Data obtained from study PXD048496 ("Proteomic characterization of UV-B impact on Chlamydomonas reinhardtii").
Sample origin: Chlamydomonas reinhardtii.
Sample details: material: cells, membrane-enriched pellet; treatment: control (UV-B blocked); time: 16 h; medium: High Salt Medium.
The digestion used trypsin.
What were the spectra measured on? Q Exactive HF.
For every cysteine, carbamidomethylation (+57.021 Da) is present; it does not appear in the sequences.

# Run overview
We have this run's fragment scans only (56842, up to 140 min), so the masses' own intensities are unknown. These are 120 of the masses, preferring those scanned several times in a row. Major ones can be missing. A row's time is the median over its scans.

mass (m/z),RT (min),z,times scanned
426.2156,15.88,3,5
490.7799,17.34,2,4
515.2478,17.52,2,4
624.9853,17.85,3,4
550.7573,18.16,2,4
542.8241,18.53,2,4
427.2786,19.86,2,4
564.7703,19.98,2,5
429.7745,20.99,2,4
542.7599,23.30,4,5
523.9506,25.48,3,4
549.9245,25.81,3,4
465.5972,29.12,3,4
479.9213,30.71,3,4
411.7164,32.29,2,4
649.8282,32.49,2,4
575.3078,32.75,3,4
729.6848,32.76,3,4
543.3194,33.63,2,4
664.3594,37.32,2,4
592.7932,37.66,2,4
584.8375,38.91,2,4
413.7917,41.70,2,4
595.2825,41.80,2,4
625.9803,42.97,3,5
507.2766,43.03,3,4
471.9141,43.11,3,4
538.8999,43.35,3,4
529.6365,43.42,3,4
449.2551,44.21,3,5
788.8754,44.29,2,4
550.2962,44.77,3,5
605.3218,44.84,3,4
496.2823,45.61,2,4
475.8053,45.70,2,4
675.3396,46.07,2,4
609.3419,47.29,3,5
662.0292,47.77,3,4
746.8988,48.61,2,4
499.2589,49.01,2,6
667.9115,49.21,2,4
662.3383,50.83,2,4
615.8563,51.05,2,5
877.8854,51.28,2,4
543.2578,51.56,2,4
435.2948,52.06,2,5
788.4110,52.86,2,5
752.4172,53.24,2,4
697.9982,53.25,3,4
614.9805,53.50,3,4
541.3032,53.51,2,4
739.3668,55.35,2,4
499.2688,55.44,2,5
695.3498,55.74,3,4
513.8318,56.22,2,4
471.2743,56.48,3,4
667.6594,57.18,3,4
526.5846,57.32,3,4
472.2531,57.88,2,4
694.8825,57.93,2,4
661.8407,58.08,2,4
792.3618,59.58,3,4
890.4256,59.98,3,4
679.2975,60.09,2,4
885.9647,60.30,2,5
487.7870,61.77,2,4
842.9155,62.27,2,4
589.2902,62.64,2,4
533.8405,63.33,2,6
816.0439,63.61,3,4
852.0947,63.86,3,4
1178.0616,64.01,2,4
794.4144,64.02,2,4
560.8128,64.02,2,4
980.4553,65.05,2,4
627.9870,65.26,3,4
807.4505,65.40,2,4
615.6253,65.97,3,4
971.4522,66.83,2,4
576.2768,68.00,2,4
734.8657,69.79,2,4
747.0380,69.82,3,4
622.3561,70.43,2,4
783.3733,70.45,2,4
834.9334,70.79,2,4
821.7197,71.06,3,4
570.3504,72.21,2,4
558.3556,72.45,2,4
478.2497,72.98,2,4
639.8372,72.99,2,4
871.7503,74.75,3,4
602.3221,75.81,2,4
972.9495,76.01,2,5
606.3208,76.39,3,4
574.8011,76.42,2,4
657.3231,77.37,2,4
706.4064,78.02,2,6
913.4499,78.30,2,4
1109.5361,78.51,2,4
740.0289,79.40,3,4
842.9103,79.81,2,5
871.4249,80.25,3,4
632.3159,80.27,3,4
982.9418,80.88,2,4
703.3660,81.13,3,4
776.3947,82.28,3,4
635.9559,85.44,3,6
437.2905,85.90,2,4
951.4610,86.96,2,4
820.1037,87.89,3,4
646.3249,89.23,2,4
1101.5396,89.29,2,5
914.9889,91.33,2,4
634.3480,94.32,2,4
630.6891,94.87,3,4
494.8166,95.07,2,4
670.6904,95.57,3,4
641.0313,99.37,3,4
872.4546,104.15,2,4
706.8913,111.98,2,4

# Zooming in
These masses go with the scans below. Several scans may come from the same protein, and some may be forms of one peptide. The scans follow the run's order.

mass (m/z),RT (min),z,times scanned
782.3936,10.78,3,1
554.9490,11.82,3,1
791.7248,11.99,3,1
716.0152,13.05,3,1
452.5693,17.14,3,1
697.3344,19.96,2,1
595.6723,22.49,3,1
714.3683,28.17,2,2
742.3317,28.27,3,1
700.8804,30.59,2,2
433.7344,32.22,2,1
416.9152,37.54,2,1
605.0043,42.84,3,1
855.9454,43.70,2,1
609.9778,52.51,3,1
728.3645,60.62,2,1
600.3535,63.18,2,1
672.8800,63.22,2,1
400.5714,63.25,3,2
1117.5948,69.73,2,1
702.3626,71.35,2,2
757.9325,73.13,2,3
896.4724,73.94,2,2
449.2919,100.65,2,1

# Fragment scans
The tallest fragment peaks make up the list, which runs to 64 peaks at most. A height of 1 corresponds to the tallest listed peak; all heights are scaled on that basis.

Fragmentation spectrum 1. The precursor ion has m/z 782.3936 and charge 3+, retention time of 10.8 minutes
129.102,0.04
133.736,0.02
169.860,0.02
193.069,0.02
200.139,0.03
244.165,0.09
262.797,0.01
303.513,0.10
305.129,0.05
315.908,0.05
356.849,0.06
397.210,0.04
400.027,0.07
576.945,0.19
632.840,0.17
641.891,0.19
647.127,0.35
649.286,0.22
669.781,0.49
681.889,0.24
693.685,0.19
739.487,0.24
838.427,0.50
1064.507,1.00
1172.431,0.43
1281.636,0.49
Peptide: AKQAAEPKEEAQPEPEEAPAPK (prob. 0.60); alternatively something else (prob. 0.40)
Peak assignments:
129.102,0.04 (y1-H2O)
133.736,0.02 (?)
169.860,0.02 (?)
193.069,0.02 (?)
200.139,0.03 (b2)
244.165,0.09 (y2)
262.797,0.01 (?)
303.513,0.10 (?)
305.129,0.05 (?)
315.908,0.05 (?)
356.849,0.06 (?)
397.210,0.04 (?)
400.027,0.07 (?)
576.945,0.19 (?)
632.840,0.17 (?)
641.891,0.19 (?)
647.127,0.35 (?)
649.286,0.22 (?)
669.781,0.49 (?)
681.889,0.24 (?)
693.685,0.19 (?)
739.487,0.24 (?)
838.427,0.50 (y8)
1064.507,1.00 (y10)
1172.431,0.43 (?)
1281.636,0.49 (b12)

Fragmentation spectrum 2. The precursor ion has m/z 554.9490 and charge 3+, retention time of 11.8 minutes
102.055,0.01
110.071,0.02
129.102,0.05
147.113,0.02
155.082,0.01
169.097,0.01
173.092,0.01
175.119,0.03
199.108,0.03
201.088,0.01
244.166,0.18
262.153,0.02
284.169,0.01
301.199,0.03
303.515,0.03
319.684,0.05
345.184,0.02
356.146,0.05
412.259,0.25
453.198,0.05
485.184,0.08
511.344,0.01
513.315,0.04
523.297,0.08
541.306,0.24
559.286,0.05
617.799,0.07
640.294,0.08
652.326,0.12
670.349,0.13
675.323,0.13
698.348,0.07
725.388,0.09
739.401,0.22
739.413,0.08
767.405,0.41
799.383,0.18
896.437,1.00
Peptide: (+27.99)-RVKEPEPEEEPAPK (prob. 0.75); alternatively something else (prob. 0.25)
Peak assignments:
102.055,0.01 (imm(E))
110.071,0.02 (?)
129.102,0.05 (y1-H2O)
147.113,0.02 (y1)
155.082,0.01 (?)
169.097,0.01 (PA internal)
173.092,0.01 (?)
175.119,0.03 (?)
199.108,0.03 (?)
201.088,0.01 (?)
244.166,0.18 (y2)
262.153,0.02 (b4-H2O++)
284.169,0.01 (b2)
301.199,0.03 (?)
303.515,0.03 (?)
319.684,0.05 (b5++)
345.184,0.02 (?)
356.146,0.05 (EPE internal)
412.259,0.25 (?)
453.198,0.05 (EPEP internal)
485.184,0.08 (EPEE internal)
511.344,0.01 (?)
513.315,0.04 (a4)
523.297,0.08 (b4-H2O)
541.306,0.24 (b4)
559.286,0.05 (?)
617.799,0.07 (?)
640.294,0.08 (?)
652.326,0.12 (y6-H2O)
670.349,0.13 (?)
675.323,0.13 (?)
698.348,0.07 (?)
725.388,0.09 (?)
739.401,0.22 (?)
739.413,0.08 (a6)
767.405,0.41 (b6)
799.383,0.18 (y7)
896.437,1.00 (y8)

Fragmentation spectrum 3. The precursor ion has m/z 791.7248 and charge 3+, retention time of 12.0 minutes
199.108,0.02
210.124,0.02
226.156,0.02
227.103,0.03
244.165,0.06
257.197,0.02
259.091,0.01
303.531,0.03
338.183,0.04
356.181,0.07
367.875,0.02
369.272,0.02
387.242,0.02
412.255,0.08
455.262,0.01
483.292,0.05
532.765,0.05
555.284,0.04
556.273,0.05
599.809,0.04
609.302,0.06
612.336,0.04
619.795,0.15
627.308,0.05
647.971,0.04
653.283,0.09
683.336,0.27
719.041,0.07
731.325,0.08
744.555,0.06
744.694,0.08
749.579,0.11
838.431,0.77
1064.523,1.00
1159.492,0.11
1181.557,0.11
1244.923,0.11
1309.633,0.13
Peptide: (+27.99)-AKQAAEPKEEAQPEPEEAPAPK (prob. 0.35); alternatively something else (prob. 0.65)
Peak assignments:
199.108,0.02 (EP-CO internal)
210.124,0.02 (b2-H2O)
226.156,0.02 (y2-H2O)
227.103,0.03 (EP internal)
244.165,0.06 (y2)
257.197,0.02 (?)
259.091,0.01 (EE internal)
303.531,0.03 (?)
338.183,0.04 (b3-H2O)
356.181,0.07 (?)
367.875,0.02 (?)
369.272,0.02 (?)
387.242,0.02 (?)
412.255,0.08 (y4)
455.262,0.01 (?)
483.292,0.05 (y5)
532.765,0.05 (y10++)
555.284,0.04 (?)
556.273,0.05 (?)
599.809,0.04 (?)
609.302,0.06 (b6-H2O)
612.336,0.04 (y6)
619.795,0.15 (?)
627.308,0.05 (b6)
647.971,0.04 (?)
653.283,0.09 (?)
683.336,0.27 (PKEEAQ internal)
719.041,0.07 (?)
731.325,0.08 (?)
744.555,0.06 (?)
744.694,0.08 (?)
749.579,0.11 (?)
838.431,0.77 (y8)
1064.523,1.00 (y10)
1159.492,0.11 (?)
1181.557,0.11 (?)
1244.923,0.11 (?)
1309.633,0.13 (b12)

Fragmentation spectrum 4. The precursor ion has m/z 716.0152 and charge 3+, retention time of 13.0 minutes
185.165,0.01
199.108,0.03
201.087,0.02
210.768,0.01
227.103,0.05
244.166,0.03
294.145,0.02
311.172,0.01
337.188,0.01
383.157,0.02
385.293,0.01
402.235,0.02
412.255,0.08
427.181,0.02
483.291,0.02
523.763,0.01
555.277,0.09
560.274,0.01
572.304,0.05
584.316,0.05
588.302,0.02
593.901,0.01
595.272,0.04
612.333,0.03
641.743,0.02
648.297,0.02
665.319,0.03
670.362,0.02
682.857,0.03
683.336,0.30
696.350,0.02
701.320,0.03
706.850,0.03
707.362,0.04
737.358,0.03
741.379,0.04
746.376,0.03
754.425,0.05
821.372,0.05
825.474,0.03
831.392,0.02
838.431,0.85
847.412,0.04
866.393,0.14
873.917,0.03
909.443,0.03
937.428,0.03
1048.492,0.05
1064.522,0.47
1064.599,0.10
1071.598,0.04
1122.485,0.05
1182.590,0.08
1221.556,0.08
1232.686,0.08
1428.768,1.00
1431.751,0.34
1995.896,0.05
Peptide: QAAEPKEEAQPEPEEAPAPK (prob. 0.90)
Peak assignments:
185.165,0.01 (?)
199.108,0.03 (?)
201.087,0.02 (?)
210.768,0.01 (?)
227.103,0.05 (?)
244.166,0.03 (y2)
294.145,0.02 (?)
311.172,0.01 (?)
337.188,0.01 (APAP internal)
383.157,0.02 (b4-NH3)
385.293,0.01 (?)
402.235,0.02 (?)
412.255,0.08 (y4)
427.181,0.02 (PEEA internal)
483.291,0.02 (y5)
523.763,0.01 (y10-H2O++)
555.277,0.09 (PKEEA internal)
560.274,0.01 (?)
572.304,0.05 (?)
584.316,0.05 (?)
588.302,0.02 (?)
593.901,0.01 (?)
595.272,0.04 (PEEAPA internal)
612.333,0.03 (y6)
641.743,0.02 (?)
648.297,0.02 (?)
665.319,0.03 (?)
670.362,0.02 (?)
682.857,0.03 (?)
683.336,0.30 (PKEEAQ internal)
696.350,0.02 (?)
701.320,0.03 (?)
706.850,0.03 (?)
707.362,0.04 (?)
737.358,0.03 (?)
741.379,0.04 (y7)
746.376,0.03 (?)
754.425,0.05 (?)
821.372,0.05 (?)
825.474,0.03 (?)
831.392,0.02 (?)
838.431,0.85 (y8)
847.412,0.04 (?)
866.393,0.14 (b8-NH3)
873.917,0.03 (?)
909.443,0.03 (?)
937.428,0.03 (b9-NH3)
1048.492,0.05 (?)
1064.522,0.47 (y10)
1064.599,0.10 (?)
1071.598,0.04 (?)
1122.485,0.05 (?)
1182.590,0.08 (?)
1221.556,0.08 (?)
1232.686,0.08 (?)
1428.768,1.00 (?)
1431.751,0.34 (?)
1995.896,0.05 (?)

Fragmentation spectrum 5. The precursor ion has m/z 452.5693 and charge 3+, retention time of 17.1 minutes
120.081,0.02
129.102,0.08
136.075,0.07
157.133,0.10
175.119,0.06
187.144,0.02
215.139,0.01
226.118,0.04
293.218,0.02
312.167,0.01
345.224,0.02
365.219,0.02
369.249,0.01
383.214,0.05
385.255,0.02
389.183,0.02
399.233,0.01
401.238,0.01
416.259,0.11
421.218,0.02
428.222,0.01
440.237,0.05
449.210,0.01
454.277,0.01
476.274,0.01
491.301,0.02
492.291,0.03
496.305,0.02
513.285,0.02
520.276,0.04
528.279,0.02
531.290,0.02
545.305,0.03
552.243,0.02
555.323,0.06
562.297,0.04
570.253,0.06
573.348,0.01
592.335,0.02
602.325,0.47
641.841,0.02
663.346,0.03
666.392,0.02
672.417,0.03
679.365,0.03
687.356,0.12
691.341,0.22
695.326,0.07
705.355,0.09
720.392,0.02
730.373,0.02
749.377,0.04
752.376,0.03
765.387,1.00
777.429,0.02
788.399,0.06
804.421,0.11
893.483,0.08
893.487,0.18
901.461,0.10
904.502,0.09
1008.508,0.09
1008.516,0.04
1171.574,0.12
Peptide: AIYDKYGEAGLR (prob. 0.99)
Peak assignments:
120.081,0.02 (?)
129.102,0.08 (?)
136.075,0.07 (imm(Y))
157.133,0.10 (a2)
175.119,0.06 (y1)
187.144,0.02 (?)
215.139,0.01 (?)
226.118,0.04 (?)
293.218,0.02 (?)
312.167,0.01 (?)
345.224,0.02 (y3)
365.219,0.02 (?)
369.249,0.01 (?)
383.214,0.05 (?)
385.255,0.02 (?)
389.183,0.02 (?)
399.233,0.01 (y4-NH3)
401.238,0.01 (?)
416.259,0.11 (y4)
421.218,0.02 (?)
428.222,0.01 (?)
440.237,0.05 (?)
449.210,0.01 (?)
454.277,0.01 (?)
476.274,0.01 (?)
491.301,0.02 (?)
492.291,0.03 (?)
496.305,0.02 (?)
513.285,0.02 (?)
520.276,0.04 (IYDK internal)
528.279,0.02 (y5-NH3)
531.290,0.02 (?)
545.305,0.03 (y5)
552.243,0.02 (?)
555.323,0.06 (?)
562.297,0.04 (?)
570.253,0.06 (YDKY internal)
573.348,0.01 (?)
592.335,0.02 (?)
602.325,0.47 (y6)
641.841,0.02 (?)
663.346,0.03 (?)
666.392,0.02 (?)
672.417,0.03 (?)
679.365,0.03 (?)
687.356,0.12 (?)
691.341,0.22 (?)
695.326,0.07 (?)
705.355,0.09 (?)
720.392,0.02 (?)
730.373,0.02 (?)
749.377,0.04 (?)
752.376,0.03 (?)
765.387,1.00 (y7)
777.429,0.02 (?)
788.399,0.06 (?)
804.421,0.11 (?)
893.483,0.08 (y8)
893.487,0.18 (?)
901.461,0.10 (?)
904.502,0.09 (?)
1008.508,0.09 (y9)
1008.516,0.04 (?)
1171.574,0.12 (y10)

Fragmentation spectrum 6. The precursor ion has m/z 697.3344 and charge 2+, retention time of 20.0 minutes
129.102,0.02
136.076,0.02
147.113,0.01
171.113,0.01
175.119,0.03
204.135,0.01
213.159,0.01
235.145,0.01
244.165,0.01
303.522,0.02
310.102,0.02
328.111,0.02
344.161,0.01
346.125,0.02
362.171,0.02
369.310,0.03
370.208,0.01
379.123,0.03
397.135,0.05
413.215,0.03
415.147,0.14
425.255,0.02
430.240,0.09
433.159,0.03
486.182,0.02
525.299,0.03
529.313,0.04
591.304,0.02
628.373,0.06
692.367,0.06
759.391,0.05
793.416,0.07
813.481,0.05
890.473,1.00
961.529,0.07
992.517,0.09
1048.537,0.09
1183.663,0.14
Peptide: (+27.99)-STESAPTYVPGTR (prob. 0.85); alternatively something else (prob. 0.15)
Peak assignments:
129.102,0.02 (?)
136.076,0.02 (imm(Y))
147.113,0.01 (?)
171.113,0.01 (?)
175.119,0.03 (y1)
204.135,0.01 (?)
213.159,0.01 (?)
235.145,0.01 (?)
244.165,0.01 (?)
303.522,0.02 (?)
310.102,0.02 (?)
328.111,0.02 (b3-H2O)
344.161,0.01 (PTY-H2O internal)
346.125,0.02 (b3)
362.171,0.02 (PTY internal)
369.310,0.03 (?)
370.208,0.01 (?)
379.123,0.03 (?)
397.135,0.05 (?)
413.215,0.03 (y4-NH3)
415.147,0.14 (b4-H2O)
425.255,0.02 (?)
430.240,0.09 (y4)
433.159,0.03 (b4)
486.182,0.02 (b5-H2O)
525.299,0.03 (?)
529.313,0.04 (y5)
591.304,0.02 (?)
628.373,0.06 (?)
692.367,0.06 (y6)
759.391,0.05 (?)
793.416,0.07 (y7)
813.481,0.05 (?)
890.473,1.00 (y8)
961.529,0.07 (y9)
992.517,0.09 (?)
1048.537,0.09 (y10)
1183.663,0.14 (?)

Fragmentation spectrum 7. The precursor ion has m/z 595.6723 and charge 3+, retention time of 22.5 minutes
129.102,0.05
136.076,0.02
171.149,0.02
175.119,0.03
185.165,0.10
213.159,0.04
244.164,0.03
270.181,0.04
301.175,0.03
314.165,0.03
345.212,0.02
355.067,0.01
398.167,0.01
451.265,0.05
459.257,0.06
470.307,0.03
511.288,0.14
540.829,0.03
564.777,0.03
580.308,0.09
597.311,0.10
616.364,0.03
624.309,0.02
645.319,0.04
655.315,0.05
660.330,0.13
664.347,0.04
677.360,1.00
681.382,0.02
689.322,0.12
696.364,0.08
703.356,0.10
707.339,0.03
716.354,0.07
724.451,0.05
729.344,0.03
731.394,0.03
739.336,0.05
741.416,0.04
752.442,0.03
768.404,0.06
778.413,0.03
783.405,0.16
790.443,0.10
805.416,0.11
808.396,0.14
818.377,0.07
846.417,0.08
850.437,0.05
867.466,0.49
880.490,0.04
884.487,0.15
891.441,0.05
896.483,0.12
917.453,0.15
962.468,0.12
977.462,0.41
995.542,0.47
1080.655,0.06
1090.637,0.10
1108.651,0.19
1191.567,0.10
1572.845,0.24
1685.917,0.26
Peptide: VLTRPNADKLPEIYR (prob. 0.99)
Peak assignments:
129.102,0.05 (?)
136.076,0.02 (imm(Y))
171.149,0.02 (?)
175.119,0.03 (y1)
185.165,0.10 (a2)
213.159,0.04 (b2)
244.164,0.03 (?)
270.181,0.04 (?)
301.175,0.03 (?)
314.165,0.03 (?)
345.212,0.02 (?)
355.067,0.01 (?)
398.167,0.01 (PNAD internal)
451.265,0.05 (y3)
459.257,0.06 (?)
470.307,0.03 (b4)
511.288,0.14 (?)
540.829,0.03 (?)
564.777,0.03 (?)
580.308,0.09 (y4)
597.311,0.10 (?)
616.364,0.03 (?)
624.309,0.02 (?)
645.319,0.04 (?)
655.315,0.05 (?)
660.330,0.13 (y5-NH3)
664.347,0.04 (?)
677.360,1.00 (y5)
681.382,0.02 (?)
689.322,0.12 (?)
696.364,0.08 (?)
703.356,0.10 (?)
707.339,0.03 (?)
716.354,0.07 (?)
724.451,0.05 (?)
729.344,0.03 (?)
731.394,0.03 (?)
739.336,0.05 (?)
741.416,0.04 (?)
752.442,0.03 (b7)
768.404,0.06 (?)
778.413,0.03 (y13-NH3++)
783.405,0.16 (?)
790.443,0.10 (y6)
805.416,0.11 (?)
808.396,0.14 (?)
818.377,0.07 (?)
846.417,0.08 (?)
850.437,0.05 (b8-NH3)
867.466,0.49 (b8)
880.490,0.04 (?)
884.487,0.15 (?)
891.441,0.05 (?)
896.483,0.12 (?)
917.453,0.15 (?)
962.468,0.12 (?)
977.462,0.41 (?)
995.542,0.47 (?)
1080.655,0.06 (a10)
1090.637,0.10 (b10-H2O)
1108.651,0.19 (b10)
1191.567,0.10 (?)
1572.845,0.24 (y13)
1685.917,0.26 (y14)
Another precursor seems to contribute: VIMDDTGLTPK (2+), giving 244.164 y2 | 345.212 y3 | 616.364 y6 | 731.394 y7 | 846.417 y8 | 977.462 y9

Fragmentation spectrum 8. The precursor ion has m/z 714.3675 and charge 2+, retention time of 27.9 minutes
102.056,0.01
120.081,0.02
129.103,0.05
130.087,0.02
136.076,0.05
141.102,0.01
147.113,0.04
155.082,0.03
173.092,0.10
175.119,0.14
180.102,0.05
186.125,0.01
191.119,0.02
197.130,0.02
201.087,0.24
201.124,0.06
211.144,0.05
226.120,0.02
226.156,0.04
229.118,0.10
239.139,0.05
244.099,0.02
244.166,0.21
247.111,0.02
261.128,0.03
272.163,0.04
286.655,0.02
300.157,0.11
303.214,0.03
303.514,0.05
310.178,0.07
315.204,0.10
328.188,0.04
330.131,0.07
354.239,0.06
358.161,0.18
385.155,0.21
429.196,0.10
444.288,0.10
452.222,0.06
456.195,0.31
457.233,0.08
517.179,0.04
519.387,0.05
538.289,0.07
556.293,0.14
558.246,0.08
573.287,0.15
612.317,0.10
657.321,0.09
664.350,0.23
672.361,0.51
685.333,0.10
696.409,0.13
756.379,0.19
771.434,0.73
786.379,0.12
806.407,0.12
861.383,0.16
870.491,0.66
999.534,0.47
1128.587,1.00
Peptide: AEVEEVVVEEAPK (prob. 0.99)
Peak assignments:
102.056,0.01 (imm(E))
120.081,0.02 (?)
129.103,0.05 (y1-H2O)
130.087,0.02 (y1-NH3)
136.076,0.05 (?)
141.102,0.01 (?)
147.113,0.04 (y1)
155.082,0.03 (?)
173.092,0.10 (a2)
175.119,0.14 (?)
180.102,0.05 (?)
186.125,0.01 (?)
191.119,0.02 (?)
197.130,0.02 (?)
201.087,0.24 (b2)
201.124,0.06 (EV-CO internal)
211.144,0.05 (?)
226.120,0.02 (?)
226.156,0.04 (y2-H2O)
229.118,0.10 (EV internal)
239.139,0.05 (?)
244.099,0.02 (?)
244.166,0.21 (y2)
247.111,0.02 (?)
261.128,0.03 (?)
272.163,0.04 (a3)
286.655,0.02 (?)
300.157,0.11 (b3)
303.214,0.03 (?)
303.514,0.05 (?)
310.178,0.07 (EVV-H2O internal)
315.204,0.10 (y3)
328.188,0.04 (EVV internal)
330.131,0.07 (EEA internal)
354.239,0.06 (?)
358.161,0.18 (EVE internal)
385.155,0.21 (?)
429.196,0.10 (b4)
444.288,0.10 (?)
452.222,0.06 (?)
456.195,0.31 (?)
457.233,0.08 (VEEV internal)
517.179,0.04 (?)
519.387,0.05 (?)
538.289,0.07 (?)
556.293,0.14 (?)
558.246,0.08 (b5)
573.287,0.15 (y5)
612.317,0.10 (?)
657.321,0.09 (b6)
664.350,0.23 (?)
672.361,0.51 (y6)
685.333,0.10 (?)
696.409,0.13 (?)
756.379,0.19 (b7)
771.434,0.73 (y7)
786.379,0.12 (?)
806.407,0.12 (?)
861.383,0.16 (?)
870.491,0.66 (y8)
999.534,0.47 (y9)
1128.587,1.00 (y10)

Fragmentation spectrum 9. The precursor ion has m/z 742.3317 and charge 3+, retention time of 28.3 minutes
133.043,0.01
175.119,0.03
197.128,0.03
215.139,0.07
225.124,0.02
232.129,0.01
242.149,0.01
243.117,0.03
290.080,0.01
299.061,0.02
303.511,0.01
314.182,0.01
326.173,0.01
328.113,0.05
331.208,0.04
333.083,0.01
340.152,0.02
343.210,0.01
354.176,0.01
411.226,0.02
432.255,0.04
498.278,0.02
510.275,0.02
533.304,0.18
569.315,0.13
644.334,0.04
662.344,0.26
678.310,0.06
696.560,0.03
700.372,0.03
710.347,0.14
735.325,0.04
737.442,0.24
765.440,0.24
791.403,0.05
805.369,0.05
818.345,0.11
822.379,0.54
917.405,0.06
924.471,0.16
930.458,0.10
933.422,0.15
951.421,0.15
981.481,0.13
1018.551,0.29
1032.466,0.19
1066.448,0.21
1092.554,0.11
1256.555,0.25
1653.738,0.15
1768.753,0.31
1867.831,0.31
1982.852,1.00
Peptide: ELDVDRLTGCDECETTGVR (prob. 0.99)
Peak assignments:
133.043,0.01 (imm(C(cam)))
175.119,0.03 (y1)
197.128,0.03 (?)
215.139,0.07 (a2)
225.124,0.02 (b2-H2O)
232.129,0.01 (?)
242.149,0.01 (?)
243.117,0.03 (?)
290.080,0.01 (EC internal)
299.061,0.02 (?)
303.511,0.01 (?)
314.182,0.01 (y3-NH3)
326.173,0.01 (?)
328.113,0.05 (?)
331.208,0.04 (y3)
333.083,0.01 (?)
340.152,0.02 (b3-H2O)
343.210,0.01 (?)
354.176,0.01 (?)
411.226,0.02 (?)
432.255,0.04 (y4)
498.278,0.02 (?)
510.275,0.02 (?)
533.304,0.18 (y5)
569.315,0.13 (?)
644.334,0.04 (y6-H2O)
662.344,0.26 (y6)
678.310,0.06 (?)
696.560,0.03 (?)
700.372,0.03 (?)
710.347,0.14 (b6-H2O)
735.325,0.04 (?)
737.442,0.24 (?)
765.440,0.24 (?)
791.403,0.05 (?)
805.369,0.05 (?)
818.345,0.11 (?)
822.379,0.54 (y7)
917.405,0.06 (?)
924.471,0.16 (b8-H2O)
930.458,0.10 (?)
933.422,0.15 (y8-H2O)
951.421,0.15 (y8)
981.481,0.13 (?)
1018.551,0.29 (?)
1032.466,0.19 (?)
1066.448,0.21 (y9)
1092.554,0.11 (?)
1256.555,0.25 (b11-H2O)
1653.738,0.15 (y14)
1768.753,0.31 (y15)
1867.831,0.31 (y16)
1982.852,1.00 (y17)

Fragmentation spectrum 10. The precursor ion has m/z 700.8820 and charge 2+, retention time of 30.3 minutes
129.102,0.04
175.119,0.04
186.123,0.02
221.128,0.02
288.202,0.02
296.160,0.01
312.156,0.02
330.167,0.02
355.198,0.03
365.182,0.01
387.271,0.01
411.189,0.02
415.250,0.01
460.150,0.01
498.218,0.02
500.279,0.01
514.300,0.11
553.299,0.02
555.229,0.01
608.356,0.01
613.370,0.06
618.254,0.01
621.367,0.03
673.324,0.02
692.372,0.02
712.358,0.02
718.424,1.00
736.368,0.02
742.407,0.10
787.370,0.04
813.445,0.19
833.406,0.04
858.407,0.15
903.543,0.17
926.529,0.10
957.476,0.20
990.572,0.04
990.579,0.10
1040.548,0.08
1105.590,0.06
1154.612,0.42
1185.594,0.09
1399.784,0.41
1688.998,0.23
Peptide: (-17.03)-QLADSGKPYAIVR (prob. 0.98)
Peak assignments:
129.102,0.04 (?)
175.119,0.04 (y1)
186.123,0.02 (?)
221.128,0.02 (?)
288.202,0.02 (?)
296.160,0.01 (b3)
312.156,0.02 (?)
330.167,0.02 (?)
355.198,0.03 (?)
365.182,0.01 (?)
387.271,0.01 (y3)
411.189,0.02 (b4)
415.250,0.01 (y7-NH3++)
460.150,0.01 (?)
498.218,0.02 (b5)
500.279,0.01 (?)
514.300,0.11 (?)
553.299,0.02 (y10++)
555.229,0.01 (?)
608.356,0.01 (?)
613.370,0.06 (?)
618.254,0.01 (?)
621.367,0.03 (y5)
673.324,0.02 (?)
692.372,0.02 (p-NH3++)
712.358,0.02 (?)
718.424,1.00 (y6)
736.368,0.02 (?)
742.407,0.10 (?)
787.370,0.04 (?)
813.445,0.19 (?)
833.406,0.04 (?)
858.407,0.15 (?)
903.543,0.17 (y8)
926.529,0.10 (?)
957.476,0.20 (?)
990.572,0.04 (y9)
990.579,0.10 (?)
1040.548,0.08 (?)
1105.590,0.06 (y10)
1154.612,0.42 (?)
1185.594,0.09 (?)
1399.784,0.41 (?)
1688.998,0.23 (?)
Another precursor seems to contribute: TM(+15.99)GGNLAEVPELR (2+), giving 288.202 y2 | 514.300 y4 | 613.370 y5 | 742.407 y6 | 813.445 y7 | 926.529 y8 | 1154.612 y11

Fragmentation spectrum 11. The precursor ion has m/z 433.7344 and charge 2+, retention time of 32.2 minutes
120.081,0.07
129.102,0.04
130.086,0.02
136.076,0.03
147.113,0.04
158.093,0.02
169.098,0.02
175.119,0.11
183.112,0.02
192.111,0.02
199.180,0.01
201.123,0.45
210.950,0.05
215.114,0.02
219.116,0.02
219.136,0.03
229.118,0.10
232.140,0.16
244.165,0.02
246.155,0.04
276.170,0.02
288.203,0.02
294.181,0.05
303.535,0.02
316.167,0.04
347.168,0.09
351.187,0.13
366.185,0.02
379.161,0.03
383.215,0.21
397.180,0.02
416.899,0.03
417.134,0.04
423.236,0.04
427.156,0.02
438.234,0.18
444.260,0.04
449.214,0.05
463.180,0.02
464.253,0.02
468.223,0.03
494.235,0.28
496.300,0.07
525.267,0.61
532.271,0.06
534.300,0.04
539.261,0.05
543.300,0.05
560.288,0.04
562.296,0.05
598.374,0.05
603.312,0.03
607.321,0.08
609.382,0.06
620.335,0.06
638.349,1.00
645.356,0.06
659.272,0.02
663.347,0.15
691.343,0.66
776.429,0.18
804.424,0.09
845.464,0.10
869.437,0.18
Peptide: DLLSSGFK (prob. 0.99)
Peak assignments:
120.081,0.07 (imm(F))
129.102,0.04 (y1-H2O)
130.086,0.02 (y1-NH3)
136.076,0.03 (?)
147.113,0.04 (y1)
158.093,0.02 (?)
169.098,0.02 (?)
175.119,0.11 (?)
183.112,0.02 (?)
192.111,0.02 (?)
199.180,0.01 (?)
201.123,0.45 (a2)
210.950,0.05 (?)
215.114,0.02 (?)
219.116,0.02 (?)
219.136,0.03 (?)
229.118,0.10 (b2)
232.140,0.16 (?)
244.165,0.02 (?)
246.155,0.04 (?)
276.170,0.02 (y2-H2O)
288.203,0.02 (?)
294.181,0.05 (y2)
303.535,0.02 (?)
316.167,0.04 (?)
347.168,0.09 (?)
351.187,0.13 (?)
366.185,0.02 (?)
379.161,0.03 (SSGF internal)
383.215,0.21 (?)
397.180,0.02 (?)
416.899,0.03 (?)
417.134,0.04 (?)
423.236,0.04 (?)
427.156,0.02 (?)
438.234,0.18 (y4)
444.260,0.04 (?)
449.214,0.05 (?)
463.180,0.02 (?)
464.253,0.02 (?)
468.223,0.03 (?)
494.235,0.28 (?)
496.300,0.07 (?)
525.267,0.61 (y5)
532.271,0.06 (?)
534.300,0.04 (?)
539.261,0.05 (?)
543.300,0.05 (?)
560.288,0.04 (?)
562.296,0.05 (?)
598.374,0.05 (?)
603.312,0.03 (?)
607.321,0.08 (?)
609.382,0.06 (?)
620.335,0.06 (y6-H2O)
638.349,1.00 (y6)
645.356,0.06 (?)
659.272,0.02 (?)
663.347,0.15 (?)
691.343,0.66 (?)
776.429,0.18 (?)
804.424,0.09 (?)
845.464,0.10 (?)
869.437,0.18 (?)

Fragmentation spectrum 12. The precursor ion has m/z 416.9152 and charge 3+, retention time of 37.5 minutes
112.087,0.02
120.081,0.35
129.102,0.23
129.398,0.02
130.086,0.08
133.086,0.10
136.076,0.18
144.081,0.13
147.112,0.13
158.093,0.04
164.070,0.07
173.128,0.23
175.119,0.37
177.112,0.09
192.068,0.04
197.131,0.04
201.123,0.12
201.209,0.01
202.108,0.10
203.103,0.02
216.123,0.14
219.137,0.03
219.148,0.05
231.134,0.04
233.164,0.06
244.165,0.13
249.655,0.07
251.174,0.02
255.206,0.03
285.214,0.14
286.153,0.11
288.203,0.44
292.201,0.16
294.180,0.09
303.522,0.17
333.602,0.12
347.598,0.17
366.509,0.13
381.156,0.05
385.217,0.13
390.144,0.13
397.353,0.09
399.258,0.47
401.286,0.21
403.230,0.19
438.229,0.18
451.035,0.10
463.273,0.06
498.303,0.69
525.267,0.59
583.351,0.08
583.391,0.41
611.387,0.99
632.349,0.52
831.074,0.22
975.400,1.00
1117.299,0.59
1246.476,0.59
Against scan 11, this peptide measures about 382.27 Da heavier. Shared peaks include scan 11's y1, y2 and y5. Shifted by that mass: scan 11's b2 to 611.387 (b5 here).
Peptide: IIRDLLSSGFK (prob. 0.99)
Peak assignments:
112.087,0.02 (imm(R-NH3))
120.081,0.35 (imm(F))
129.102,0.23 (y1-H2O)
129.398,0.02 (?)
130.086,0.08 (y1-NH3)
133.086,0.10 (?)
136.076,0.18 (?)
144.081,0.13 (?)
147.112,0.13 (y1)
158.093,0.04 (?)
164.070,0.07 (?)
173.128,0.23 (?)
175.119,0.37 (?)
177.112,0.09 (?)
192.068,0.04 (?)
197.131,0.04 (?)
201.123,0.12 (?)
201.209,0.01 (?)
202.108,0.10 (?)
203.103,0.02 (?)
216.123,0.14 (?)
219.137,0.03 (?)
219.148,0.05 (?)
231.134,0.04 (?)
233.164,0.06 (?)
244.165,0.13 (?)
249.655,0.07 (b4++)
251.174,0.02 (?)
255.206,0.03 (?)
285.214,0.14 (?)
286.153,0.11 (?)
288.203,0.44 (?)
292.201,0.16 (?)
294.180,0.09 (y2)
303.522,0.17 (?)
333.602,0.12 (?)
347.598,0.17 (?)
366.509,0.13 (?)
381.156,0.05 (?)
385.217,0.13 (IRD internal)
390.144,0.13 (?)
397.353,0.09 (?)
399.258,0.47 (?)
401.286,0.21 (?)
403.230,0.19 (?)
438.229,0.18 (?)
451.035,0.10 (?)
463.273,0.06 (?)
498.303,0.69 (b4)
525.267,0.59 (y5)
583.351,0.08 (?)
583.391,0.41 (a5)
611.387,0.99 (b5)
632.349,0.52 (?)
831.074,0.22 (?)
975.400,1.00 (?)
1117.299,0.59 (?)
1246.476,0.59 (?)

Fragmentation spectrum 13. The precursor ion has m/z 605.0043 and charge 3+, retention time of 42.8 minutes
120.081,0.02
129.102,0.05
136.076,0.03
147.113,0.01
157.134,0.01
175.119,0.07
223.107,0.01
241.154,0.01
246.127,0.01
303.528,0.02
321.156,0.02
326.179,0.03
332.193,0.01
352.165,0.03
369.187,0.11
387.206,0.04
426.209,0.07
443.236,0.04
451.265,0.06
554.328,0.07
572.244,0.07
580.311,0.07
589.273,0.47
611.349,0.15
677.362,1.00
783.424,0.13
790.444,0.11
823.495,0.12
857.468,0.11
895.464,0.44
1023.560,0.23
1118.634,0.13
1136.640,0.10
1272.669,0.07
Relative to scan 7, the neutral mass is about 28.00 Da heavier. Shared peaks include scan 7's y1, y3, y4, y5 and y6. Moved by the same mass: that scan's b2 to 241.154, b8 to 895.464, b10 to 1136.640.
Peptide: (+27.99)-VLTRPNADKLPEIYR (prob. 0.90)
Peak assignments:
120.081,0.02 (?)
129.102,0.05 (?)
136.076,0.03 (imm(Y))
147.113,0.01 (?)
157.134,0.01 (?)
175.119,0.07 (y1)
223.107,0.01 (?)
241.154,0.01 (b2)
246.127,0.01 (?)
303.528,0.02 (?)
321.156,0.02 (y2-NH3)
326.179,0.03 (?)
332.193,0.01 (?)
352.165,0.03 (?)
369.187,0.11 (?)
387.206,0.04 (?)
426.209,0.07 (?)
443.236,0.04 (?)
451.265,0.06 (y3)
554.328,0.07 (?)
572.244,0.07 (?)
580.311,0.07 (y4)
589.273,0.47 (?)
611.349,0.15 (?)
677.362,1.00 (y5)
783.424,0.13 (?)
790.444,0.11 (y6)
823.495,0.12 (?)
857.468,0.11 (?)
895.464,0.44 (b8)
1023.560,0.23 (b9)
1118.634,0.13 (b10-H2O)
1136.640,0.10 (b10)
1272.669,0.07 (?)

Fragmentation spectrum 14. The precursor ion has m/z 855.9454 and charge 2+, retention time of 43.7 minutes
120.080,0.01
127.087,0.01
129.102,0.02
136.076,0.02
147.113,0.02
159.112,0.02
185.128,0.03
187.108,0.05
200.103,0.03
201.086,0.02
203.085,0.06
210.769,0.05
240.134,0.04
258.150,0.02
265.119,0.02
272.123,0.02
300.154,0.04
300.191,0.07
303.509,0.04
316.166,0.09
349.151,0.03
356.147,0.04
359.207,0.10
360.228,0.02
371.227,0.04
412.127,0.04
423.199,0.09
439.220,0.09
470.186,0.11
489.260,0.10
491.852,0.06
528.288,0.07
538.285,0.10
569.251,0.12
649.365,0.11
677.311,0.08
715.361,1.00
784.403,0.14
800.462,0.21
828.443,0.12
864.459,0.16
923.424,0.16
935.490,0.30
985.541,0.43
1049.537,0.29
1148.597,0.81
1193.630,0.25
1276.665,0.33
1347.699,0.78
Peptide: SVIAQYNASQLITM(+15.99)R (prob. 0.99)
Peak assignments:
120.080,0.01 (?)
127.087,0.01 (?)
129.102,0.02 (?)
136.076,0.02 (imm(Y))
147.113,0.02 (?)
159.112,0.02 (a2)
185.128,0.03 (?)
187.108,0.05 (b2)
200.103,0.03 (?)
201.086,0.02 (?)
203.085,0.06 (?)
210.769,0.05 (?)
240.134,0.04 (?)
258.150,0.02 (?)
265.119,0.02 (?)
272.123,0.02 (?)
300.154,0.04 (?)
300.191,0.07 (b3)
303.509,0.04 (?)
316.166,0.09 (?)
349.151,0.03 (?)
356.147,0.04 (?)
359.207,0.10 (?)
360.228,0.02 (?)
371.227,0.04 (b4)
412.127,0.04 (?)
423.199,0.09 (y3)
439.220,0.09 (?)
470.186,0.11 (?)
489.260,0.10 (?)
491.852,0.06 (?)
528.288,0.07 (?)
538.285,0.10 (?)
569.251,0.12 (?)
649.365,0.11 (y5)
677.311,0.08 (?)
715.361,1.00 (?)
784.403,0.14 (?)
800.462,0.21 (y7-CH4SO)
828.443,0.12 (?)
864.459,0.16 (y7)
923.424,0.16 (?)
935.490,0.30 (y8)
985.541,0.43 (y9-CH4SO)
1049.537,0.29 (y9)
1148.597,0.81 (y10-CH4SO)
1193.630,0.25 (?)
1276.665,0.33 (y11-CH4SO)
1347.699,0.78 (y12-CH4SO)

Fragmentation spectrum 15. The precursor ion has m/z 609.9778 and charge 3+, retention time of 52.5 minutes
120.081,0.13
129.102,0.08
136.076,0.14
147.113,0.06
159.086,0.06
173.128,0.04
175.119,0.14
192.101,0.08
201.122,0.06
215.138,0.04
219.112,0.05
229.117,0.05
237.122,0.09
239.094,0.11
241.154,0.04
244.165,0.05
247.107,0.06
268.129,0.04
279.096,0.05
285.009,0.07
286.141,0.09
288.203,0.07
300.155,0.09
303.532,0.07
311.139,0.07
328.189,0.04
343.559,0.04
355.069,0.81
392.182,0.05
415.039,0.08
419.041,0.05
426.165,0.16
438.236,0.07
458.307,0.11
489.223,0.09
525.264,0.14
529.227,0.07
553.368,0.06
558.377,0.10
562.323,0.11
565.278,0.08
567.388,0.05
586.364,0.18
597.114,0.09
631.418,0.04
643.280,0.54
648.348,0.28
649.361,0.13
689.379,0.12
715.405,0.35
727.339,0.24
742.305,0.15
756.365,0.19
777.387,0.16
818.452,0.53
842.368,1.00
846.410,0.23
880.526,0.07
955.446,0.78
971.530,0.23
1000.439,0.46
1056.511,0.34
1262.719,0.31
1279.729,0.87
Peptide: RQDQDLEDIEQAVIR (prob. 0.99)
Peak assignments:
120.081,0.13 (?)
129.102,0.08 (?)
136.076,0.14 (?)
147.113,0.06 (?)
159.086,0.06 (?)
173.128,0.04 (?)
175.119,0.14 (y1)
192.101,0.08 (?)
201.122,0.06 (?)
215.138,0.04 (?)
219.112,0.05 (?)
229.117,0.05 (?)
237.122,0.09 (?)
239.094,0.11 (?)
241.154,0.04 (?)
244.165,0.05 (?)
247.107,0.06 (?)
268.129,0.04 (?)
279.096,0.05 (?)
285.009,0.07 (?)
286.141,0.09 (?)
288.203,0.07 (y2)
300.155,0.09 (?)
303.532,0.07 (?)
311.139,0.07 (?)
328.189,0.04 (?)
343.559,0.04 (?)
355.069,0.81 (?)
392.182,0.05 (?)
415.039,0.08 (?)
419.041,0.05 (?)
426.165,0.16 (?)
438.236,0.07 (?)
458.307,0.11 (y4)
489.223,0.09 (?)
525.264,0.14 (?)
529.227,0.07 (?)
553.368,0.06 (?)
558.377,0.10 (?)
562.323,0.11 (?)
565.278,0.08 (?)
567.388,0.05 (?)
586.364,0.18 (y5)
597.114,0.09 (?)
631.418,0.04 (?)
643.280,0.54 (b5)
648.348,0.28 (?)
649.361,0.13 (?)
689.379,0.12 (?)
715.405,0.35 (y6)
727.339,0.24 (?)
742.305,0.15 (?)
756.365,0.19 (b6)
777.387,0.16 (?)
818.452,0.53 (?)
842.368,1.00 (?)
846.410,0.23 (?)
880.526,0.07 (?)
955.446,0.78 (?)
971.530,0.23 (?)
1000.439,0.46 (b8)
1056.511,0.34 (?)
1262.719,0.31 (?)
1279.729,0.87 (?)

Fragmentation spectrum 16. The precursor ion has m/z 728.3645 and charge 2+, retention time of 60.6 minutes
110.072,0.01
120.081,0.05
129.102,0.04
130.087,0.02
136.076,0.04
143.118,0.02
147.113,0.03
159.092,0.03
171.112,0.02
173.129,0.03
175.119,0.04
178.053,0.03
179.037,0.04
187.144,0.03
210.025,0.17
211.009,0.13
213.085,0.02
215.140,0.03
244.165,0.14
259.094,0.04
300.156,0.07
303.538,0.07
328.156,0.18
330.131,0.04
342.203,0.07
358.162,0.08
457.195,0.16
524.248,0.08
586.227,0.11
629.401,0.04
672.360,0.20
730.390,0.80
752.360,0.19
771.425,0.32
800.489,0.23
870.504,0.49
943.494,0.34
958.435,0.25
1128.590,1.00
Against scan 8, the neutral mass is about 27.99 Da heavier. The peaks in common include that scan's y1, y2, y6, y7, y8 and y10. Shifted by that mass: scan 8's b3 to 328.156, b4 to 457.195, b5 to 586.227.
Peptide: (+27.99)-AEVEEVVVEEAPK (prob. 0.90)
Peak assignments:
110.072,0.01 (?)
120.081,0.05 (?)
129.102,0.04 (y1-H2O)
130.087,0.02 (y1-NH3)
136.076,0.04 (?)
143.118,0.02 (?)
147.113,0.03 (y1)
159.092,0.03 (?)
171.112,0.02 (?)
173.129,0.03 (?)
175.119,0.04 (?)
178.053,0.03 (?)
179.037,0.04 (?)
187.144,0.03 (?)
210.025,0.17 (?)
211.009,0.13 (?)
213.085,0.02 (?)
215.140,0.03 (?)
244.165,0.14 (y2)
259.094,0.04 (EE internal)
300.156,0.07 (a3)
303.538,0.07 (?)
328.156,0.18 (b3)
330.131,0.04 (EEA internal)
342.203,0.07 (?)
358.162,0.08 (EVE internal)
457.195,0.16 (b4)
524.248,0.08 (?)
586.227,0.11 (b5)
629.401,0.04 (?)
672.360,0.20 (y6)
730.390,0.80 (?)
752.360,0.19 (?)
771.425,0.32 (y7)
800.489,0.23 (?)
870.504,0.49 (y8)
943.494,0.34 (?)
958.435,0.25 (?)
1128.590,1.00 (y10)

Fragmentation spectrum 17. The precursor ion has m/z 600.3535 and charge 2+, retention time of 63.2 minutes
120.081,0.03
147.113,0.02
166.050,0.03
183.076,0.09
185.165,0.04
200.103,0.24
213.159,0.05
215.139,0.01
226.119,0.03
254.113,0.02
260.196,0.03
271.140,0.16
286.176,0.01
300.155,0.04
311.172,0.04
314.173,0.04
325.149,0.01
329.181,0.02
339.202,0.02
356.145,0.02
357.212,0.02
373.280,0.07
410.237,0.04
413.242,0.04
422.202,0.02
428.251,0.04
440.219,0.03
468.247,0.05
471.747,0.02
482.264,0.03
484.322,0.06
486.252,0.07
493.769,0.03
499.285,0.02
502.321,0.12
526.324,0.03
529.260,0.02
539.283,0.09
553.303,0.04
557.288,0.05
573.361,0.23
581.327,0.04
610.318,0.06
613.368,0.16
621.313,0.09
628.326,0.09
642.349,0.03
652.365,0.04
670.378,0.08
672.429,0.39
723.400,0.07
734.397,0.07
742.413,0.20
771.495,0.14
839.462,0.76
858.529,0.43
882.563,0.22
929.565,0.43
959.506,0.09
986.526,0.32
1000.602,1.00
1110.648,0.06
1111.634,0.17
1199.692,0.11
Peptide: AQAASVVAELLK (prob. 0.99)
Peak assignments:
120.081,0.03 (?)
147.113,0.02 (y1)
166.050,0.03 (?)
183.076,0.09 (b2-NH3)
185.165,0.04 (?)
200.103,0.24 (b2)
213.159,0.05 (?)
215.139,0.01 (?)
226.119,0.03 (?)
254.113,0.02 (b3-NH3)
260.196,0.03 (y2)
271.140,0.16 (b3)
286.176,0.01 (SVV internal)
300.155,0.04 (VAE internal)
311.172,0.04 (?)
314.173,0.04 (AEL internal)
325.149,0.01 (b4-NH3)
329.181,0.02 (AASV internal)
339.202,0.02 (?)
356.145,0.02 (?)
357.212,0.02 (ASVV internal)
373.280,0.07 (y3)
410.237,0.04 (?)
413.242,0.04 (VAEL internal)
422.202,0.02 (?)
428.251,0.04 (?)
440.219,0.03 (?)
468.247,0.05 (?)
471.747,0.02 (?)
482.264,0.03 (?)
484.322,0.06 (?)
486.252,0.07 (?)
493.769,0.03 (?)
499.285,0.02 (?)
502.321,0.12 (y4)
526.324,0.03 (?)
529.260,0.02 (?)
539.283,0.09 (?)
553.303,0.04 (?)
557.288,0.05 (?)
573.361,0.23 (y5)
581.327,0.04 (?)
610.318,0.06 (b7-NH3)
613.368,0.16 (?)
621.313,0.09 (?)
628.326,0.09 (?)
642.349,0.03 (?)
652.365,0.04 (?)
670.378,0.08 (?)
672.429,0.39 (y6)
723.400,0.07 (?)
734.397,0.07 (?)
742.413,0.20 (?)
771.495,0.14 (y7)
839.462,0.76 (?)
858.529,0.43 (y8)
882.563,0.22 (?)
929.565,0.43 (y9)
959.506,0.09 (?)
986.526,0.32 (?)
1000.602,1.00 (y10)
1110.648,0.06 (y11-H2O)
1111.634,0.17 (y11-NH3)
1199.692,0.11 (p)
Another precursor seems to contribute: LVFPEEVLPR (2+), giving 213.159 b2 | 484.322 y4 | 613.368 y5 | 742.413 y6 | 839.462 y7 | 986.526 y8

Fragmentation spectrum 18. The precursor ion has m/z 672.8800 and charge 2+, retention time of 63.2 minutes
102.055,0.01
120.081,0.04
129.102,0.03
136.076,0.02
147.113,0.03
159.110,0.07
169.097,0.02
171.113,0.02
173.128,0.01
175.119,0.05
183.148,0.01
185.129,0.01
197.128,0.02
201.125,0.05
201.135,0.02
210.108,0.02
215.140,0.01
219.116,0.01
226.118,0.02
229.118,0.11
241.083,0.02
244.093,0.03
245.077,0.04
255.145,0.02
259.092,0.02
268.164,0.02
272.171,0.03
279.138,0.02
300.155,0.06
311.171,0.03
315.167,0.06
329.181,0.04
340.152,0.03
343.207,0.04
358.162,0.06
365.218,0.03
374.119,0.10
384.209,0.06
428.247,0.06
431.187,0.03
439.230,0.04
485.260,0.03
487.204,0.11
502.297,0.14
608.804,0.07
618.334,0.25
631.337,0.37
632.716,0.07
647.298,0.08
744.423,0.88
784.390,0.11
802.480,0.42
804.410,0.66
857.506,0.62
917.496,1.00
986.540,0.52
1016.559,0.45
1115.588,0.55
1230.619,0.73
Peptide: ISQVLWFQAPR (prob. 0.90)
Peak assignments:
102.055,0.01 (?)
120.081,0.04 (imm(F))
129.102,0.03 (?)
136.076,0.02 (?)
147.113,0.03 (?)
159.110,0.07 (?)
169.097,0.02 (?)
171.113,0.02 (?)
173.128,0.01 (a2)
175.119,0.05 (y1)
183.148,0.01 (?)
185.129,0.01 (?)
197.128,0.02 (?)
201.125,0.05 (b2)
201.135,0.02 (?)
210.108,0.02 (?)
215.140,0.01 (?)
219.116,0.01 (?)
226.118,0.02 (?)
229.118,0.11 (?)
241.083,0.02 (?)
244.093,0.03 (?)
245.077,0.04 (?)
255.145,0.02 (y2-NH3)
259.092,0.02 (?)
268.164,0.02 (?)
272.171,0.03 (y2)
279.138,0.02 (?)
300.155,0.06 (?)
311.171,0.03 (b3-H2O)
315.167,0.06 (SQV internal)
329.181,0.04 (b3)
340.152,0.03 (?)
343.207,0.04 (y3)
358.162,0.06 (?)
365.218,0.03 (?)
374.119,0.10 (?)
384.209,0.06 (?)
428.247,0.06 (b4)
431.187,0.03 (?)
439.230,0.04 (?)
485.260,0.03 (?)
487.204,0.11 (?)
502.297,0.14 (?)
608.804,0.07 (?)
618.334,0.25 (y5)
631.337,0.37 (?)
632.716,0.07 (?)
647.298,0.08 (?)
744.423,0.88 (?)
784.390,0.11 (?)
802.480,0.42 (?)
804.410,0.66 (y6)
857.506,0.62 (?)
917.496,1.00 (y7)
986.540,0.52 (?)
1016.559,0.45 (y8)
1115.588,0.55 (?)
1230.619,0.73 (?)
Another precursor seems to contribute: IDEEILEEVVR (2+), giving 229.118 b2 | 358.162 b3 | 487.204 b4 | 502.297 y4 | 631.337 y5 | 744.423 y6 | 857.506 y7 | 1115.588 y9 | 1230.619 y10

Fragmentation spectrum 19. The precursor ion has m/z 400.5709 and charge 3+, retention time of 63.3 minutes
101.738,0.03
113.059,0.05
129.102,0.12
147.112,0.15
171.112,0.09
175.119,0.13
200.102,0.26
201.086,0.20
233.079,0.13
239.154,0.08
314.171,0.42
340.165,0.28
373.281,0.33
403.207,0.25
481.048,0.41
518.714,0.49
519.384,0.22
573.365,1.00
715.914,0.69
The same neutral mass as scan 17, at another charge and at about the same time. Shared peaks include scan 17's b2, y1, y3 and y5.
Peptide: AQAASVVAELLK (prob. 0.90)
Peak assignments:
101.738,0.03 (?)
113.059,0.05 (?)
129.102,0.12 (y1-H2O)
147.112,0.15 (y1)
171.112,0.09 (?)
175.119,0.13 (?)
200.102,0.26 (b2)
201.086,0.20 (?)
233.079,0.13 (?)
239.154,0.08 (?)
314.171,0.42 (AEL internal)
340.165,0.28 (?)
373.281,0.33 (y3)
403.207,0.25 (?)
481.048,0.41 (?)
518.714,0.49 (?)
519.384,0.22 (?)
573.365,1.00 (y5)
715.914,0.69 (?)

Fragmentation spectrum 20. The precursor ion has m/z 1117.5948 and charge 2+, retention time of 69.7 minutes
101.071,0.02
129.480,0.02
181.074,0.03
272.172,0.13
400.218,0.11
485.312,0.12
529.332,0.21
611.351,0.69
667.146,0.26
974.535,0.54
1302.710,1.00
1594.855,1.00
Peptide: ISQALQQYGTAVSYIPLEPR (prob. 0.90)
Peak assignments:
101.071,0.02 (imm(Q))
129.480,0.02 (?)
181.074,0.03 (?)
272.172,0.13 (y2)
400.218,0.11 (b4)
485.312,0.12 (?)
529.332,0.21 (?)
611.351,0.69 (y5)
667.146,0.26 (?)
974.535,0.54 (y8)
1302.710,1.00 (y12)
1594.855,1.00 (?)

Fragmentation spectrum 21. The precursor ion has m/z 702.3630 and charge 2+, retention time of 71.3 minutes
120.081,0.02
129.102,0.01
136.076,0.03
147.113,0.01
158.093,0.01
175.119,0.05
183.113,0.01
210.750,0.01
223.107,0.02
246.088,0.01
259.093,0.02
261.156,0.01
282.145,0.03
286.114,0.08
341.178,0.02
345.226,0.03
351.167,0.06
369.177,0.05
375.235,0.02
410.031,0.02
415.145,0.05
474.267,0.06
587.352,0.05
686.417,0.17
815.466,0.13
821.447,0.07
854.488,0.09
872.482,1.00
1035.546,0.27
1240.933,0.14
Peptide: (-17.03)-QVASYGEVLEGIR (prob. 0.99)
Peak assignments:
120.081,0.02 (?)
129.102,0.01 (?)
136.076,0.03 (imm(Y))
147.113,0.01 (?)
158.093,0.01 (y1-NH3)
175.119,0.05 (y1)
183.113,0.01 (a2)
210.750,0.01 (?)
223.107,0.02 (?)
246.088,0.01 (?)
259.093,0.02 (?)
261.156,0.01 (?)
282.145,0.03 (b3)
286.114,0.08 (?)
341.178,0.02 (?)
345.226,0.03 (y3)
351.167,0.06 (b4-H2O)
369.177,0.05 (b4)
375.235,0.02 (?)
410.031,0.02 (?)
415.145,0.05 (?)
474.267,0.06 (y4)
587.352,0.05 (y5)
686.417,0.17 (y6)
815.466,0.13 (y7)
821.447,0.07 (?)
854.488,0.09 (?)
872.482,1.00 (y8)
1035.546,0.27 (y9)
1240.933,0.14 (?)

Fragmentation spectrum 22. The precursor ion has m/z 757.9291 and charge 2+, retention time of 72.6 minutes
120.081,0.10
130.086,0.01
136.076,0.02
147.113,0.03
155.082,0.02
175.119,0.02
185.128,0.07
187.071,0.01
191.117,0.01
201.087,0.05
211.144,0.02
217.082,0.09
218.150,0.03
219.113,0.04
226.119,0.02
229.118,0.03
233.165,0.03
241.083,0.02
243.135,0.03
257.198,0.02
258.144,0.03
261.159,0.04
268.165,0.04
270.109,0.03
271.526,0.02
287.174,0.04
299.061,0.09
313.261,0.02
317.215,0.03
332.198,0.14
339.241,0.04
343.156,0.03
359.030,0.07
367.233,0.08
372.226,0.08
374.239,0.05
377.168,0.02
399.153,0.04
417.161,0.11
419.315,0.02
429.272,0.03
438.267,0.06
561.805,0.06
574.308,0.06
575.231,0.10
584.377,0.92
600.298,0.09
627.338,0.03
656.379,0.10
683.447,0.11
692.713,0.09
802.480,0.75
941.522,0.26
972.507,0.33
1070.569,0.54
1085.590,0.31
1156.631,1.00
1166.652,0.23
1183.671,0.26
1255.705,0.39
Peptide: IAFLEEEVPGLVAK (prob. 0.98)
Peak assignments:
120.081,0.10 (imm(F))
130.086,0.01 (y1-NH3)
136.076,0.02 (?)
147.113,0.03 (y1)
155.082,0.02 (?)
175.119,0.02 (?)
185.128,0.07 (b2)
187.071,0.01 (?)
191.117,0.01 (?)
201.087,0.05 (?)
211.144,0.02 (?)
217.082,0.09 (?)
218.150,0.03 (y2)
219.113,0.04 (?)
226.119,0.02 (?)
229.118,0.03 (?)
233.165,0.03 (?)
241.083,0.02 (?)
243.135,0.03 (?)
257.198,0.02 (?)
258.144,0.03 (?)
261.159,0.04 (?)
268.165,0.04 (PGL internal)
270.109,0.03 (?)
271.526,0.02 (?)
287.174,0.04 (?)
299.061,0.09 (?)
313.261,0.02 (?)
317.215,0.03 (y3)
332.198,0.14 (b3)
339.241,0.04 (?)
343.156,0.03 (?)
359.030,0.07 (?)
367.233,0.08 (VPGL internal)
372.226,0.08 (?)
374.239,0.05 (?)
377.168,0.02 (?)
399.153,0.04 (?)
417.161,0.11 (?)
419.315,0.02 (?)
429.272,0.03 (?)
438.267,0.06 (PGLVA internal)
561.805,0.06 (?)
574.308,0.06 (?)
575.231,0.10 (?)
584.377,0.92 (y6)
600.298,0.09 (?)
627.338,0.03 (?)
656.379,0.10 (?)
683.447,0.11 (y7)
692.713,0.09 (?)
802.480,0.75 (?)
941.522,0.26 (y9)
972.507,0.33 (?)
1070.569,0.54 (y10)
1085.590,0.31 (?)
1156.631,1.00 (?)
1166.652,0.23 (y11-NH3)
1183.671,0.26 (y11)
1255.705,0.39 (?)
Another precursor seems to contribute: IGSVENIPAFIAGVK (2+), giving 258.144 b3 | 374.239 y4 | 600.298 b6 | 802.480 y8

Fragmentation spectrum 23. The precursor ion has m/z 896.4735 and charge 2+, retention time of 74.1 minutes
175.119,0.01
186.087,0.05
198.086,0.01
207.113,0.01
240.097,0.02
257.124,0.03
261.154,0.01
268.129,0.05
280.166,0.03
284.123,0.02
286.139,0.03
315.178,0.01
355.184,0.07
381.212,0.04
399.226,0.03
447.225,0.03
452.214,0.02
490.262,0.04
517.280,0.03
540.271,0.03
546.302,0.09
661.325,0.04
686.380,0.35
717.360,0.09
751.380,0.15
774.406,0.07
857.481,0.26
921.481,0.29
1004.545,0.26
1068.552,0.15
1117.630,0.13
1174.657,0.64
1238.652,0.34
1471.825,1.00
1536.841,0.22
Peptide: NAAPSIGLFGLGTM(+15.99)SIAR (prob. 0.90)
Peak assignments:
175.119,0.01 (y1)
186.087,0.05 (b2)
198.086,0.01 (?)
207.113,0.01 (?)
240.097,0.02 (b3-NH3)
257.124,0.03 (b3)
261.154,0.01 (?)
268.129,0.05 (?)
280.166,0.03 (?)
284.123,0.02 (?)
286.139,0.03 (?)
315.178,0.01 (?)
355.184,0.07 (?)
381.212,0.04 (?)
399.226,0.03 (?)
447.225,0.03 (?)
452.214,0.02 (?)
490.262,0.04 (?)
517.280,0.03 (?)
540.271,0.03 (?)
546.302,0.09 (?)
661.325,0.04 (?)
686.380,0.35 (?)
717.360,0.09 (?)
751.380,0.15 (y7)
774.406,0.07 (?)
857.481,0.26 (y9-CH4SO)
921.481,0.29 (y9)
1004.545,0.26 (y10-CH4SO)
1068.552,0.15 (y10)
1117.630,0.13 (y11-CH4SO)
1174.657,0.64 (y12-CH4SO)
1238.652,0.34 (y12)
1471.825,1.00 (y15-CH4SO)
1536.841,0.22 (?)

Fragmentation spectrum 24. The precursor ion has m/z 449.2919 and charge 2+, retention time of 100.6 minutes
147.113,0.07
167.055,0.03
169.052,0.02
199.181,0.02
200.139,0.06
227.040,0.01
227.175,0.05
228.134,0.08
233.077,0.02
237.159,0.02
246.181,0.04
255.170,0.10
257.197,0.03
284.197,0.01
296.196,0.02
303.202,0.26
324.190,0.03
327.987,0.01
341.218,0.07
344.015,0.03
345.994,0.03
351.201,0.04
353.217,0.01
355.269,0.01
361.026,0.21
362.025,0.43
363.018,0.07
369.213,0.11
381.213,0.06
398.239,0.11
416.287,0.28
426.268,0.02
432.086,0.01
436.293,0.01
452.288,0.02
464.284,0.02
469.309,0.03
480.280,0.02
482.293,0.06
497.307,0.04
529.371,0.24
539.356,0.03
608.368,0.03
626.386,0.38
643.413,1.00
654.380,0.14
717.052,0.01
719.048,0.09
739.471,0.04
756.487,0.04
Peptide: no confident match

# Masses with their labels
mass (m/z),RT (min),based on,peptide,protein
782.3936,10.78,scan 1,AKQAAEPKEEAQPEPEEAPAPK (uncertain),"Uncharacterized protein (A0A2K3E0L8), if the peptide is right"
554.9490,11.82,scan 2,(+27.99)-RVKEPEPEEEPAPK (uncertain),"Uncharacterized protein (A0A2K3E0L8), if the peptide is right"
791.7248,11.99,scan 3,(+27.99)-AKQAAEPKEEAQPEPEEAPAPK (only a guess),"Uncharacterized protein (A0A2K3E0L8), if the peptide is right"
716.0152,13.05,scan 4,QAAEPKEEAQPEPEEAPAPK,Uncharacterized protein (A0A2K3E0L8)
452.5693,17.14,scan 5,AIYDKYGEAGLR,CDJ1
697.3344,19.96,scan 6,(+27.99)-STESAPTYVPGTR,Uncharacterized protein (A0A2K3E0L8)
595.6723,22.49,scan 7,VLTRPNADKLPEIYR,Prohibitin (A8I8V6)
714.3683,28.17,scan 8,AEVEEVVVEEAPK,Uncharacterized protein (A0A2K3E0L8)
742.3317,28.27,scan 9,ELDVDRLTGCDECETTGVR,CDJ1
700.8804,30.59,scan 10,(-17.03)-QLADSGKPYAIVR,Uncharacterized protein (A0A2K3E0L8)
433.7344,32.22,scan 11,DLLSSGFK,Uncharacterized protein (A0A2K3E0L8)
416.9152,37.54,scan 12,IIRDLLSSGFK,Uncharacterized protein (A0A2K3E0L8)
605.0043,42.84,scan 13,(+27.99)-VLTRPNADKLPEIYR,Prohibitin (A8I8V6)
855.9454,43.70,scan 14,SVIAQYNASQLITM(+15.99)R,Prohibitin (A8I8V6)
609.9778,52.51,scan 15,RQDQDLEDIEQAVIR,Syntaxin 6 (Q8S4W5)
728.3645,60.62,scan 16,(+27.99)-AEVEEVVVEEAPK,Uncharacterized protein (A0A2K3E0L8)
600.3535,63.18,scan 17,AQAASVVAELLK,Uncharacterized protein (A0A2K3E0L8)
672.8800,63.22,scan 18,ISQVLWFQAPR,Uncharacterized protein (A0A2K3DTE3)
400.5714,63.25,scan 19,AQAASVVAELLK,Uncharacterized protein (A0A2K3E0L8)
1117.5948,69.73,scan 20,ISQALQQYGTAVSYIPLEPR,Uncharacterized protein (A0A2K3DTE3)
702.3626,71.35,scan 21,(-17.03)-QVASYGEVLEGIR,Uncharacterized protein (A0A2K3DTE3)
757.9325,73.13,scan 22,IAFLEEEVPGLVAK,Uncharacterized protein (A0A2K3DTE3)
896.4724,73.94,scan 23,NAAPSIGLFGLGTM(+15.99)SIAR,Uncharacterized protein (A0A2K3E0L8)
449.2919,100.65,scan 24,no label,-

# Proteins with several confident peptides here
- Scans 4, 6, 8, 10, 11, 12, 16, 17, 19 and 23: 8 peptides of Uncharacterized protein (CHLRE_02g081250v5, A0A2K3E0L8). These scans cover residues 96-106, 237-249, 283-294, 345-362, 365-384, 429-441 and 731-743 of its 763 residues. Scans 1, 2 and 3 may belong here too.
- Scans 5 and 9: 2 peptides of Chloroplast DnaJ-like protein 1 (CDJ1, Q66YD3). These scans cover residues 106-117 and 191-209 of its 418 residues.
- Scans 7, 13 and 14: 2 peptides of Prohibitin (CHLRE_02g088000v5, A8I8V6). These scans cover residues 104-118 and 139-153 of its 307 residues.
- Scans 18, 20, 21 and 22: 4 peptides of Uncharacterized protein (CHLRE_04g217800v5, A0A2K3DTE3). These scans cover residues 109-121, 125-135, 187-206 and 401-414 of its 446 residues.